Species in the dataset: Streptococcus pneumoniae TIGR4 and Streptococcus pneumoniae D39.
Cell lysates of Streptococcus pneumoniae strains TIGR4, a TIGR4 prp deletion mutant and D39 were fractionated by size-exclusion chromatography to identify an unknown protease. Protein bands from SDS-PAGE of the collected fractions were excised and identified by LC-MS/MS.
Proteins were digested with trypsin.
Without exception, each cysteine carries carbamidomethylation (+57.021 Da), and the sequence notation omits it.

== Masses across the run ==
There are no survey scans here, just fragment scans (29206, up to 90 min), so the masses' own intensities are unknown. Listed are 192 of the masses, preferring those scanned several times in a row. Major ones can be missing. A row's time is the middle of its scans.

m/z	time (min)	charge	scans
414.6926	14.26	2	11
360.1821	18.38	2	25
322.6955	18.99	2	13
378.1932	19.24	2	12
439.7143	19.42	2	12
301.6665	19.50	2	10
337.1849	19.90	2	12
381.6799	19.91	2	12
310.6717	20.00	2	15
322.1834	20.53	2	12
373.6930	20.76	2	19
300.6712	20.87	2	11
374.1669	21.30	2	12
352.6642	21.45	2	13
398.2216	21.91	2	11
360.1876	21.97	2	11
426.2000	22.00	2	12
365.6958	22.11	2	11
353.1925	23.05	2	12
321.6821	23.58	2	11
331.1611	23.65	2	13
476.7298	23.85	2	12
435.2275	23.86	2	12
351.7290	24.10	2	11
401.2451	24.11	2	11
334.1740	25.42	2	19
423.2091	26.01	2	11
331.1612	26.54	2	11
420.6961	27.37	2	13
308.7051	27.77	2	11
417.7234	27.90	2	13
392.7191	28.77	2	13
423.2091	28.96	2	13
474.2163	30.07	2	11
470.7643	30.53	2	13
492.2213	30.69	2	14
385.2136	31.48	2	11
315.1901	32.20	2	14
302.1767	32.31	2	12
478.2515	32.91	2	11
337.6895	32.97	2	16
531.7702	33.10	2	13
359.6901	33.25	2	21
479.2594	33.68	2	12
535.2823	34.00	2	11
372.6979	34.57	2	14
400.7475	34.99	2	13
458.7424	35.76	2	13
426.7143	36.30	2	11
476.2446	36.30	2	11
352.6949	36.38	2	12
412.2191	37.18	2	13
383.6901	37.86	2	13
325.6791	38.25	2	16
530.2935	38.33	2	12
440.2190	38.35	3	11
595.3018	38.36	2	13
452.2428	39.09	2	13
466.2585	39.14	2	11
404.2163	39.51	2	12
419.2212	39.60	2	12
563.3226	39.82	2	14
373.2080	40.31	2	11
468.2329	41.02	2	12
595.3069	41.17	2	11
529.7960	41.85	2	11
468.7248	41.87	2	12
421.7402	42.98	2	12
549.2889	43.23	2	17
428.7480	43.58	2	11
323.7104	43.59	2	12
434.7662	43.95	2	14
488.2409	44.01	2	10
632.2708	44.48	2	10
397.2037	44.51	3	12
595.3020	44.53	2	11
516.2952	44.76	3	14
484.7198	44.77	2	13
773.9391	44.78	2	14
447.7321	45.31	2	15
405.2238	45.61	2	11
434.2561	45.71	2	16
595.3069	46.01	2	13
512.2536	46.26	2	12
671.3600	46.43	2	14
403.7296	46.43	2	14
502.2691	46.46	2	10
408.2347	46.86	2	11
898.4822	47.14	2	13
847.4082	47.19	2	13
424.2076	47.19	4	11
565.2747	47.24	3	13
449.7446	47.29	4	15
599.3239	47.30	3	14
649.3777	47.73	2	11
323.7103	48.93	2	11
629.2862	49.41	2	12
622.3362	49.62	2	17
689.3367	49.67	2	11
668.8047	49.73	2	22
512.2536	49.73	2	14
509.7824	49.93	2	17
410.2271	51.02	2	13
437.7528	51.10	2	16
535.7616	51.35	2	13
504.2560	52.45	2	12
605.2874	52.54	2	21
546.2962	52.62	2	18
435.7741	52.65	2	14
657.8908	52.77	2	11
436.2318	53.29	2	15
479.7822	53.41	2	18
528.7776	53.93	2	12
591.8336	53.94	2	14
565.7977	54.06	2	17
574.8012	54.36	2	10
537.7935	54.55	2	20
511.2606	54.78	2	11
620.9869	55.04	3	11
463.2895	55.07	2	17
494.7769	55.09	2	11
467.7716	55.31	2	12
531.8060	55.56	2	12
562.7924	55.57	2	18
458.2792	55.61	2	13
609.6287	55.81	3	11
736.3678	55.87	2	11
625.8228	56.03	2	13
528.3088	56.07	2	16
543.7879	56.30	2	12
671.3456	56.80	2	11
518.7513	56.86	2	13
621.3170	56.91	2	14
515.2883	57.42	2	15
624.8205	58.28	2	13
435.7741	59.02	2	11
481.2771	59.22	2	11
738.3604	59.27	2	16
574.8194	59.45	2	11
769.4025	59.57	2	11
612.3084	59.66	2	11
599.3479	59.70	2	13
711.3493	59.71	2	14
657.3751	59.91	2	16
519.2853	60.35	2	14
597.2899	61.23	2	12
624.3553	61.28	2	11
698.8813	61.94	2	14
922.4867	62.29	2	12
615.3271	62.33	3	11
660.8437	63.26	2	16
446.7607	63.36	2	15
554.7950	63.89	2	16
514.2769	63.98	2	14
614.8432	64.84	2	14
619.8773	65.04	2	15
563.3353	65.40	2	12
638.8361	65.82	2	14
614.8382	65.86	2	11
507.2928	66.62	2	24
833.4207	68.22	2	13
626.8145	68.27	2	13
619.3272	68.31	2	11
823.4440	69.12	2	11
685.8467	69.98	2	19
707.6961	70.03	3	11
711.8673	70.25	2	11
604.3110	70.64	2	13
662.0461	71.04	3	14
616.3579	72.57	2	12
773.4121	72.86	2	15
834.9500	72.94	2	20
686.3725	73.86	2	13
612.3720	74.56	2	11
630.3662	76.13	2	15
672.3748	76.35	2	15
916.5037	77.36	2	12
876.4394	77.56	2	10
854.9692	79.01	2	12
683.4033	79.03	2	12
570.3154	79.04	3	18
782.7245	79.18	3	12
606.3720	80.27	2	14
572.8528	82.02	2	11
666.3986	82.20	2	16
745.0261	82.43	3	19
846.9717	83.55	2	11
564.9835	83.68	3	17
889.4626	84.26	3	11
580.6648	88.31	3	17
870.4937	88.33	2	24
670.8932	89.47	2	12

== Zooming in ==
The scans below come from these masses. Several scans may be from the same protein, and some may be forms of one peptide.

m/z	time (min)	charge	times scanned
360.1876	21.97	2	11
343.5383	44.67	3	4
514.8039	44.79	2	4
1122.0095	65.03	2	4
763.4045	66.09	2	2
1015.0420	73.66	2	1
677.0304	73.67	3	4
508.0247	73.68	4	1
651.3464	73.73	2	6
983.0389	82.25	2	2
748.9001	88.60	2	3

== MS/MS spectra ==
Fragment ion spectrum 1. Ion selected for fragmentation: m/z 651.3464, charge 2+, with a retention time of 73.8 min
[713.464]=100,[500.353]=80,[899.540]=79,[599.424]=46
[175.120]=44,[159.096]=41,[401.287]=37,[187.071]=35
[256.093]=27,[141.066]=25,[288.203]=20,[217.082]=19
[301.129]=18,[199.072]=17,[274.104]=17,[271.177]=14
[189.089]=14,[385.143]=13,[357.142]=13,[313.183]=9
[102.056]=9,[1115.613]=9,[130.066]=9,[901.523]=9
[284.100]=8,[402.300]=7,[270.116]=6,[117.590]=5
Candidate: ADSEWNVVLLR (0.99)
Source protein: UDP-glucose 4-epimerase (galE-1, A0A0H2ZN75)
Annotated peaks: imm(E) = 102.056, y1 = 175.120, b2 = 187.071, SE-H2O internal = 199.072, SE internal = 217.082, b3-H2O = 256.093, y2-NH3 = 271.177, b3 = 274.104, y2 = 288.203, WN internal = 301.129, y3 = 401.287, y4 = 500.353, y5 = 599.424, y6 = 713.464, y7 = 899.540, y9 = 1115.613

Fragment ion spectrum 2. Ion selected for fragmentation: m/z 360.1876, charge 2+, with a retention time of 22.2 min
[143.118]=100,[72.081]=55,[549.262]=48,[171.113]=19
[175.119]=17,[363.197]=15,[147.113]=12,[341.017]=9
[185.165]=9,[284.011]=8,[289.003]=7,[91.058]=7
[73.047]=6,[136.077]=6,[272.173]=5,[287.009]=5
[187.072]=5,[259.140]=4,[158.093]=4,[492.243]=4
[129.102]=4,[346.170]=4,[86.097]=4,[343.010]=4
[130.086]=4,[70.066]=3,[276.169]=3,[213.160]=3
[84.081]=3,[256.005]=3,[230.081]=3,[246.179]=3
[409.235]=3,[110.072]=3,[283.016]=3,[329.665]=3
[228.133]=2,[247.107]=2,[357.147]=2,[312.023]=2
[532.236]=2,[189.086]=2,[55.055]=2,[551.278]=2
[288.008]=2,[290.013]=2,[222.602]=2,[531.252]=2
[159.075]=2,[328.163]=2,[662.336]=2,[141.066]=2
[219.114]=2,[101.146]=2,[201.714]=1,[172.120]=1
Candidate: AVGESTR (0.99)
Source protein: UDP-glucose 4-epimerase (galE-1, A0A0H2ZN75)
Annotated peaks: imm(V) = 72.081, a2 = 143.118, y1-NH3 = 158.093, GE-CO internal = 159.075, b2 = 171.113, y1 = 175.119, GE internal = 187.072, ST internal = 189.086, b3 = 228.133, y2-NH3 = 259.140, y2 = 276.169, y3-NH3 = 346.170, y3 = 363.197, y4 = 492.243, y5-H2O = 531.252, y5-NH3 = 532.236, y5 = 549.262

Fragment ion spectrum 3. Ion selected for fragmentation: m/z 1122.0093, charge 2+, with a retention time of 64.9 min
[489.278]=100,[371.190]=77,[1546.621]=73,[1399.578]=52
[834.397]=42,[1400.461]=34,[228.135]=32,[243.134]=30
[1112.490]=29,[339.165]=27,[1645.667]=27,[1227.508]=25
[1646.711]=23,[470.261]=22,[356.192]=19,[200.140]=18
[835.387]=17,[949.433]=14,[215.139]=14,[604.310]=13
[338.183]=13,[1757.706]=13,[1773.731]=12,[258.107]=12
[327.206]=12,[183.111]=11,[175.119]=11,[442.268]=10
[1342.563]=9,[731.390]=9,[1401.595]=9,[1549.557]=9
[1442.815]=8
Candidate: LEQVQVFGDDYDTEDGTGVR (0.99)
Source protein: UDP-glucose 4-epimerase (galE-1, A0A0H2ZN75)
Annotated peaks: y1 = 175.119, QV-CO internal = 200.140, a2 = 215.139, QV internal = 228.135, b2 = 243.134, EQ internal = 258.107, VQV internal = 327.206, QVQ internal = 356.192, b3 = 371.190, a4 = 442.268, b4 = 470.261, y5 = 489.278, y6 = 604.310, y8 = 834.397, y9 = 949.433, y10 = 1112.490, y11 = 1227.508, y12 = 1342.563, y13 = 1399.578, y14 = 1546.621, y15 = 1645.667, y16 = 1773.731

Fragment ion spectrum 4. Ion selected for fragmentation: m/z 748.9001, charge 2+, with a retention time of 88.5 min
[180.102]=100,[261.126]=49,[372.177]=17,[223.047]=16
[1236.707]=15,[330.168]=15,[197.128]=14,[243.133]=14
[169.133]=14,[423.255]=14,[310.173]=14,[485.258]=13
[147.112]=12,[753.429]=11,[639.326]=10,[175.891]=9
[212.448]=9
Candidate: LM[+15.9949]LEEILTDIYK (0.90)
Source protein: UDP-glucose 4-epimerase (galE-1, A0A0H2ZN75)
Annotated peaks: y1 = 147.112, b2-CH4SO = 197.128, b2 = 261.126, y2 = 310.173, y3 = 423.255, LEEI internal = 485.258, y5 = 639.326

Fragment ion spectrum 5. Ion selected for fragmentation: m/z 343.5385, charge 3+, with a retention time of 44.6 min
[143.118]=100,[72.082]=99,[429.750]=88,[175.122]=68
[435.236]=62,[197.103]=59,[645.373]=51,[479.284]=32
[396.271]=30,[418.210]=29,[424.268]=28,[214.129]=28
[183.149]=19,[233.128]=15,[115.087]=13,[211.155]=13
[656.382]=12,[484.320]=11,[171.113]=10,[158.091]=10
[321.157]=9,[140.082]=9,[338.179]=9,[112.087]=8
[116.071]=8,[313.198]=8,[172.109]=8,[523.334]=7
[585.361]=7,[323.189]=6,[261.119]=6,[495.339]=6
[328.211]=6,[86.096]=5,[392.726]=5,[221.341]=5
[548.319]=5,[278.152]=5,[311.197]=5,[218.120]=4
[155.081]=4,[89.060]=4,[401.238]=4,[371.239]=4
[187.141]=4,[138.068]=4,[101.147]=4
Candidate: AVGRPIPYR (0.99)
Source protein: a variant or close relative of UDP-glucose 4-epimerase (galE-1, A0A0H2ZN75)
Annotated peaks: imm(V) = 72.082, imm(L/I) = 86.096, imm(R-NH3) = 112.087, a2 = 143.118, y1-NH3 = 158.091, b2 = 171.113, y1 = 175.122, GR internal = 214.129, y3^2 = 218.120, VGR internal = 313.198, y2-NH3 = 321.157, y5^2 = 323.189, y2 = 338.179, y6-NH3^2 = 392.726, y6^2 = 401.238, y3-NH3 = 418.210, GRPI internal = 424.268, y7^2 = 429.750, y3 = 435.236, y8^2 = 479.284, y4 = 548.319, y5 = 645.373

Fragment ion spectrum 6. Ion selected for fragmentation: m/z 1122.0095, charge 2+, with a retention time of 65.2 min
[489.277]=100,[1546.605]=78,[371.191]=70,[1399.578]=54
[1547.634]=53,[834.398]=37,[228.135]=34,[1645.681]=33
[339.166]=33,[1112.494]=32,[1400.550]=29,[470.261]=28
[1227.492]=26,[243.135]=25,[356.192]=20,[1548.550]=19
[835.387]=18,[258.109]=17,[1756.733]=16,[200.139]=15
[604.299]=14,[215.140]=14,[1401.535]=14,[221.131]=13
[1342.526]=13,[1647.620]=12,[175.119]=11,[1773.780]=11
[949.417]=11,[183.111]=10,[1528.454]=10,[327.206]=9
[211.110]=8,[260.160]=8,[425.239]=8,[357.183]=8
The same precursor as scan 3 and at about the same time. Recurring here: scan 3's y6, y8, y9, y10, y11, y13, y14 and y15.
Candidate: LEQVQVFGDDYDTEDGTGVR (0.99)
Source protein: UDP-glucose 4-epimerase (galE-1, A0A0H2ZN75)
Annotated peaks: y1 = 175.119, QV-CO internal = 200.139, a2 = 215.140, QV internal = 228.135, b2 = 243.135, EQ internal = 258.109, QVQ internal = 356.192, b3 = 371.191, b4 = 470.261, y5 = 489.277, y6 = 604.299, y8 = 834.398, y9 = 949.417, y10 = 1112.494, y11 = 1227.492, y12 = 1342.526, y13 = 1399.578, y14 = 1546.605, y15 = 1645.681, y16-NH3 = 1756.733, y16 = 1773.780

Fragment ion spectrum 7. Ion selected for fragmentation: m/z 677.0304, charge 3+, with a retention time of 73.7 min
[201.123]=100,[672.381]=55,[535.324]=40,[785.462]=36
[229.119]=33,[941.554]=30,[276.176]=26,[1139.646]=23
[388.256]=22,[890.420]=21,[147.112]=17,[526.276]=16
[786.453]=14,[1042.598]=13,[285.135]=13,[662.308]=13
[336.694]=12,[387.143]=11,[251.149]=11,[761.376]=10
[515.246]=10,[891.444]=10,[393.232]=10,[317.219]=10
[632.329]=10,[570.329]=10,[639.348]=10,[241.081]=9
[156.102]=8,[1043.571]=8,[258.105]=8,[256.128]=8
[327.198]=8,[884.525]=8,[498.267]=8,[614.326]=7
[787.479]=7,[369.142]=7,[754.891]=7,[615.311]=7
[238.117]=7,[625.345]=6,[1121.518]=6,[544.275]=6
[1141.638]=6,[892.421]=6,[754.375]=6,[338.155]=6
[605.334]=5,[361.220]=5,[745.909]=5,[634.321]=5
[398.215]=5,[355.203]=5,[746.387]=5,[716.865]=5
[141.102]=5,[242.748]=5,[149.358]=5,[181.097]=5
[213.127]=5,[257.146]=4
Candidate: DIFKQEEPTGVIHFAGLK (0.99)
Source protein: UDP-glucose 4-epimerase (galE-1, A0A0H2ZN75)
Annotated peaks: y1 = 147.112, a2 = 201.123, b2 = 229.119, PTG-H2O internal = 238.117, IH internal = 251.149, PTG internal = 256.128, QE internal = 258.105, HF internal = 285.135, y3 = 317.219, y6^2 = 336.694, y4 = 388.256, y7^2 = 393.232, IHF internal = 398.215, KQEE internal = 515.246, y5 = 535.324, y11^2 = 570.329, PTGVIH internal = 605.334, b5-H2O = 614.326, b5-NH3 = 615.311, b5 = 632.329, y6 = 672.381, y14-NH3^2 = 754.891, b6 = 761.376, y7 = 785.462, y8 = 884.525, b7 = 890.420, y9 = 941.554, y10 = 1042.598, y11 = 1139.646

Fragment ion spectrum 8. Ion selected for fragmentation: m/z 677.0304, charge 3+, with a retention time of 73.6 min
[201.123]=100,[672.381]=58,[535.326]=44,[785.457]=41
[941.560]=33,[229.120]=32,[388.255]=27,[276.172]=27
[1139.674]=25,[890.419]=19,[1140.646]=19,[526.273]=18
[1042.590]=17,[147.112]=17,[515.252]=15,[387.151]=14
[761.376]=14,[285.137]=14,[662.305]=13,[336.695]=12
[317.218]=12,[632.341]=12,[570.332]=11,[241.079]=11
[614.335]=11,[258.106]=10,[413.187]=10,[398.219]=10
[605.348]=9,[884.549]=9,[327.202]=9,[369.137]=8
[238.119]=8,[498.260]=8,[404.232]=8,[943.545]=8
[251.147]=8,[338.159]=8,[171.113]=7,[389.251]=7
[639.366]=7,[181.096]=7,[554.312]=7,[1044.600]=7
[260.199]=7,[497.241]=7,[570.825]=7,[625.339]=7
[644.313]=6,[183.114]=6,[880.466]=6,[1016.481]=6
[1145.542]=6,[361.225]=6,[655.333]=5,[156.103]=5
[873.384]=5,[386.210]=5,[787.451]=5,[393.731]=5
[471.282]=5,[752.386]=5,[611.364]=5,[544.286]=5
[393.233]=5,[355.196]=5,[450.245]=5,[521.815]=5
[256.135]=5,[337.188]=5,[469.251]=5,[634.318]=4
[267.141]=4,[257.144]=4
The same precursor as scan 7 and at about the same time. The peaks in common include scan 7's y5, y6, y6^2, y7, y7^2, y9, y10 and y11^2.
Candidate: DIFKQEEPTGVIHFAGLK (0.99)
Source protein: UDP-glucose 4-epimerase (galE-1, A0A0H2ZN75)
Annotated peaks: y1 = 147.112, GL internal = 171.113, a2 = 201.123, b2 = 229.120, QE internal = 258.106, y2 = 260.199, FK internal = 276.172, HF internal = 285.137, y3 = 317.218, y6^2 = 336.695, PTGV internal = 355.196, QEE internal = 387.151, y4 = 388.255, IFK internal = 389.251, y7^2 = 393.233, IHF internal = 398.219, FKQ internal = 404.232, y9^2 = 471.282, y10^2 = 521.815, y5 = 535.326, y11^2 = 570.332, b5-H2O = 614.335, b5 = 632.341, y6 = 672.381, b6 = 761.376, y7 = 785.457, b7-NH3 = 873.384, y8 = 884.549, b7 = 890.419, y9 = 941.560, y10 = 1042.590, y11 = 1139.674, b10 = 1145.542

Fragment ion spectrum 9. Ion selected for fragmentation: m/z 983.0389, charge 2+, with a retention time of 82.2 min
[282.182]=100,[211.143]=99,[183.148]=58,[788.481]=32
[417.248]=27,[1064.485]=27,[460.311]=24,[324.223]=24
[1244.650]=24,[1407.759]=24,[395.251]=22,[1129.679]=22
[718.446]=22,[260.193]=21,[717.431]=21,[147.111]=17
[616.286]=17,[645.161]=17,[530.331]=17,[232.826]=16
Candidate: IPLAYYDNNIAGTVSLLK (0.99)
Source protein: UDP-glucose 4-epimerase (galE-1, A0A0H2ZN75)
Annotated peaks: y1 = 147.111, a2 = 183.148, b2 = 211.143, y2 = 260.193, b3 = 324.223, y4 = 460.311, y7 = 717.431, y8 = 788.481, b9 = 1064.485, y11 = 1129.679, y12 = 1244.650, y13 = 1407.759

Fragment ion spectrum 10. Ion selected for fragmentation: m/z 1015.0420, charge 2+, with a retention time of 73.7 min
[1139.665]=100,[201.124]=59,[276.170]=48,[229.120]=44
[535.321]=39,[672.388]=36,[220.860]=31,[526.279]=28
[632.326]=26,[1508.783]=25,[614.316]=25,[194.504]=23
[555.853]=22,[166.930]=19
Same neutral mass as scan 7, in a different charge state and at about the same time. Recurring here: that scan's b2, y5, y6 and y11.
Candidate: DIFKQEEPTGVIHFAGLK (0.60)
Source protein: UDP-glucose 4-epimerase (galE-1, A0A0H2ZN75), if the peptide is right
Annotated peaks: a2 = 201.124, b2 = 229.120, FK internal = 276.170, y5 = 535.321, y6 = 672.388, y11 = 1139.665, y14-NH3 = 1508.783

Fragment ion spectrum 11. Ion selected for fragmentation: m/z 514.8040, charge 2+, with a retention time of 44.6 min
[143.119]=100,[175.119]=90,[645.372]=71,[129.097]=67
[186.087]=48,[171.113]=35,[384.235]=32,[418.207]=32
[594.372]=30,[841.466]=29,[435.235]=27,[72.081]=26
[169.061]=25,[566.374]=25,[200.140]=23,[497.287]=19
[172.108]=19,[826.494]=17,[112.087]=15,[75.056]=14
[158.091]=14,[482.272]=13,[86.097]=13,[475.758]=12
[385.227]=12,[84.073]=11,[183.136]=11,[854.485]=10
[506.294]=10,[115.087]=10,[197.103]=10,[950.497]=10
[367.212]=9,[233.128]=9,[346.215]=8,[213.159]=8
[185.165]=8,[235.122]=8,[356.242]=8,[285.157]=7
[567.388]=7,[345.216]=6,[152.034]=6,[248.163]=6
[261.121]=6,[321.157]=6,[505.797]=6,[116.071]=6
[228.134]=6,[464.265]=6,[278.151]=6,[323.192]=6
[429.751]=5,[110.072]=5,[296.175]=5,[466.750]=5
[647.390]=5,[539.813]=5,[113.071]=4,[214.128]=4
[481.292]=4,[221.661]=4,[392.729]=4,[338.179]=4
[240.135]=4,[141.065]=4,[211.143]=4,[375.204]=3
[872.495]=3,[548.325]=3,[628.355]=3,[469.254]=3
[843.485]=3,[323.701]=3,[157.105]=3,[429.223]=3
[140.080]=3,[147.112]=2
The same neutral mass as scan 5, in a different charge state and at about the same time. Shared peaks include scan 5's b2, y1, y2, y3, y4, y5, y5^2 and y7^2.
Candidate: AVGRPIPYR (0.99)
Source protein: a variant or close relative of UDP-glucose 4-epimerase (galE-1, A0A0H2ZN75)
Annotated peaks: imm(V) = 72.081, imm(L/I) = 86.097, imm(R-NH3) = 112.087, a2 = 143.119, y1-NH3 = 158.091, b2 = 171.113, y1 = 175.119, a3 = 200.140, PI internal = 211.143, GR internal = 214.128, b3 = 228.134, PY-CO internal = 233.128, PY internal = 261.121, y2-NH3 = 321.157, y5^2 = 323.192, y2 = 338.179, b7^2 = 346.215, a4 = 356.242, b4-NH3 = 367.212, b4 = 384.235, y6-NH3^2 = 392.729, y3-NH3 = 418.207, y7^2 = 429.751, y3 = 435.235, b5-NH3 = 464.265, b5 = 481.292, precursor-H2O^2 = 505.797, precursor-NH3^2 = 506.294, y4 = 548.325, a6 = 566.374, b6 = 594.372, y5 = 645.372, a8 = 826.494, y7-NH3 = 841.466, b8 = 854.485

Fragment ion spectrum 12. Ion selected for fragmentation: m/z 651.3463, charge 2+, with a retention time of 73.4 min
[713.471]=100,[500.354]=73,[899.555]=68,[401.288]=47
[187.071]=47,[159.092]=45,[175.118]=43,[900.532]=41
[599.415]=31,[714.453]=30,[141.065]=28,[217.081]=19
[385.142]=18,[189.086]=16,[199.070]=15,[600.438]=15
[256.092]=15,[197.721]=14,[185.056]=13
The same precursor as scan 1 and at about the same time. The peaks in common include scan 1's b2, y1, y3, y4, y5, y6 and y7.
Candidate: ADSEWNVVLLR (0.99)
Source protein: UDP-glucose 4-epimerase (galE-1, A0A0H2ZN75)
Annotated peaks: imm(W) = 159.092, y1 = 175.118, b2 = 187.071, SE-CO internal = 189.086, SE-H2O internal = 199.070, SE internal = 217.081, b3-H2O = 256.092, b4-H2O = 385.142, y3 = 401.288, y4 = 500.354, y5 = 599.415, y6 = 713.471, y7 = 899.555

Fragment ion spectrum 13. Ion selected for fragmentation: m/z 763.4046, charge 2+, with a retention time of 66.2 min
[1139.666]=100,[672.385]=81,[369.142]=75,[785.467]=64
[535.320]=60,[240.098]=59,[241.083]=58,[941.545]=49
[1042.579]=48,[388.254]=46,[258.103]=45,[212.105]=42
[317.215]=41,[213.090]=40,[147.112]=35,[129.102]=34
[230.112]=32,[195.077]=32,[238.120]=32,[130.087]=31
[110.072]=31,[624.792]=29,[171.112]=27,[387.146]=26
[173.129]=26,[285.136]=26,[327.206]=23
Compared with scan 7, this peptide measures about 503.27 Da lighter. Shared peaks include scan 7's y3, y4, y5, y6, y7, y9, y10 and y11. Moved by the same mass: scan 7's b6 to 258.103 (b2 here), b7 to 387.146 (b3 here).
Candidate: QEEPTGVIHFAGLK (0.99)
Source protein: UDP-glucose 4-epimerase (galE-1, A0A0H2ZN75)
Annotated peaks: imm(H) = 110.072, y1-H2O = 129.102, y1-NH3 = 130.087, y1 = 147.112, GL internal = 171.112, a2 = 230.112, b2-H2O = 240.098, b2-NH3 = 241.083, b2 = 258.103, y3 = 317.215, b3-H2O = 369.142, b3 = 387.146, y4 = 388.254, y5 = 535.320, b12-H2O^2 = 624.792, y6 = 672.385, y7 = 785.467, y9 = 941.545, y10 = 1042.579, y11 = 1139.666

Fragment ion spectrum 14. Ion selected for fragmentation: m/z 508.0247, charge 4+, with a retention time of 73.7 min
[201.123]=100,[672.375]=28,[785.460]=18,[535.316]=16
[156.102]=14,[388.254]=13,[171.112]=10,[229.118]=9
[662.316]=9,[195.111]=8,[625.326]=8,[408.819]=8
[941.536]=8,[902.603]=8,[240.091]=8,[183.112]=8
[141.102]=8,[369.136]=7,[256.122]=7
Same neutral mass as scan 7, at another charge and at about the same time. Recurring here: scan 7's b2, y4, y5, y6, y7 and y9.
Candidate: DIFKQEEPTGVIHFAGLK (0.90)
Source protein: UDP-glucose 4-epimerase (galE-1, A0A0H2ZN75)
Annotated peaks: GL internal = 171.112, a2 = 201.123, b2 = 229.118, y4 = 388.254, y5 = 535.316, y6 = 672.375, y7 = 785.460, y9 = 941.536

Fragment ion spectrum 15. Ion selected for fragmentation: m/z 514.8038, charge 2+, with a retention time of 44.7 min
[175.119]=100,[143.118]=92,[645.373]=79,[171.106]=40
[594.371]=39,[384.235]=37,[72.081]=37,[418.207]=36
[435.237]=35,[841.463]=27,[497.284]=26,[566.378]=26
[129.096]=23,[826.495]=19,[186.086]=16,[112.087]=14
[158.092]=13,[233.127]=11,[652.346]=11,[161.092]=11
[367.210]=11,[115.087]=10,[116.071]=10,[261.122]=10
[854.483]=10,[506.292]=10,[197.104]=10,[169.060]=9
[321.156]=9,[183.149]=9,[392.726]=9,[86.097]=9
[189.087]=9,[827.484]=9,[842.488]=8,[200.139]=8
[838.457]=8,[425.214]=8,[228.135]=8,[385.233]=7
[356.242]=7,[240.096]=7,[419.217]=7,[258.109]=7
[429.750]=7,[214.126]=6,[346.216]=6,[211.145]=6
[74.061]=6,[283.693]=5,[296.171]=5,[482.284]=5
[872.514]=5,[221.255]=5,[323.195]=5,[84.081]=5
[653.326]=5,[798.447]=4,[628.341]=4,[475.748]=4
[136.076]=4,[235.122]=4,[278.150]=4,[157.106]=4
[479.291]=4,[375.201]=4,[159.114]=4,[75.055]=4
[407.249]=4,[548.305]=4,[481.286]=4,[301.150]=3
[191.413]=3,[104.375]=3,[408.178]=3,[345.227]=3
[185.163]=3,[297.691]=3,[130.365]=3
Same precursor as scan 11 and at about the same time. The peaks in common include scan 11's b6, b7^2, b8, y1, y3, y5, y5^2 and y7^2.
Candidate: AVGRPIPYR (0.99)
Source protein: a variant or close relative of UDP-glucose 4-epimerase (galE-1, A0A0H2ZN75)
Annotated peaks: imm(V) = 72.081, imm(L/I) = 86.097, imm(R-NH3) = 112.087, imm(Y) = 136.076, a2 = 143.118, y1-NH3 = 158.092, y1 = 175.119, PI-CO internal = 183.149, a3 = 200.139, PI internal = 211.145, b3 = 228.135, PY-CO internal = 233.127, PY internal = 261.122, b6^2 = 297.691, y2-NH3 = 321.156, y5^2 = 323.195, b7^2 = 346.216, a4 = 356.242, b4-NH3 = 367.210, b4 = 384.235, y6-NH3^2 = 392.726, y3-NH3 = 418.207, y7^2 = 429.750, y3 = 435.237, y8^2 = 479.291, b5 = 481.286, precursor-NH3^2 = 506.292, a6 = 566.378, b6 = 594.371, y5-NH3 = 628.341, y5 = 645.373, a8 = 826.495, y7-NH3 = 841.463, b8 = 854.483

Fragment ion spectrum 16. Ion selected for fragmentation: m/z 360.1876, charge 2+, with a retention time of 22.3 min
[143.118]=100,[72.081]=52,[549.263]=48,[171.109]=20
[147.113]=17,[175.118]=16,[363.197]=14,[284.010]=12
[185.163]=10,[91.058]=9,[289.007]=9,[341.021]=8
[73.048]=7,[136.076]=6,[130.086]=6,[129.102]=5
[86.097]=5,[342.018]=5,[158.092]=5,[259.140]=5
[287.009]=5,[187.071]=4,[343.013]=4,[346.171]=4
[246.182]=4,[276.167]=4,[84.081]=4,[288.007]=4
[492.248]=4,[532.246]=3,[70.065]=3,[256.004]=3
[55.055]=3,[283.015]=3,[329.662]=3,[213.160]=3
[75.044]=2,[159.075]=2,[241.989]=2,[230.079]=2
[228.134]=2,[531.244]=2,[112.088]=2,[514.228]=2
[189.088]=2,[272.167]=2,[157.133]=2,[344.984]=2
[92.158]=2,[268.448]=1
Same precursor as scan 2 and at about the same time. The peaks in common include that scan's b2, b3, y1, y2, y3, y4 and y5.
Candidate: AVGESTR (0.99)
Source protein: UDP-glucose 4-epimerase (galE-1, A0A0H2ZN75)
Annotated peaks: imm(V) = 72.081, imm(R-NH3) = 112.088, a2 = 143.118, y1-NH3 = 158.092, GE-CO internal = 159.075, b2 = 171.109, y1 = 175.118, GE internal = 187.071, ST internal = 189.088, b3 = 228.134, y2-NH3 = 259.140, y2 = 276.167, y3-NH3 = 346.171, y3 = 363.197, y4 = 492.248, y5-H2O = 531.244, y5-NH3 = 532.246, y5 = 549.263

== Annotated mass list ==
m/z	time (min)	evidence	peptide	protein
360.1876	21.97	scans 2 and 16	AVGESTR	galE-1
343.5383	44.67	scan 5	AVGRPIPYR	a variant or close relative of galE-1
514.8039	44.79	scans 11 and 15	AVGRPIPYR	a variant or close relative of galE-1
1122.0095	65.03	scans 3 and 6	LEQVQVFGDDYDTEDGTGVR	galE-1
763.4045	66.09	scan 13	QEEPTGVIHFAGLK	galE-1
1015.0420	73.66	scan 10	DIFKQEEPTGVIHFAGLK (uncertain)	galE-1, if the peptide is right
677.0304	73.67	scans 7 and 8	DIFKQEEPTGVIHFAGLK	galE-1
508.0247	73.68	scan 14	DIFKQEEPTGVIHFAGLK	galE-1
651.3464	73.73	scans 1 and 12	ADSEWNVVLLR	galE-1
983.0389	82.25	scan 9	IPLAYYDNNIAGTVSLLK	galE-1
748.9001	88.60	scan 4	LM[+15.9949]LEEILTDIYK	galE-1

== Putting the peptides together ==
- Scans 1, 2, 3, 4, 5, 6, 7, 8, 9, 11, 12, 13, 14, 15 and 16: 8 peptides of UDP-glucose 4-epimerase (galE-1, A0A0H2ZN75) or of its close relatives. Scan 10 may belong here too.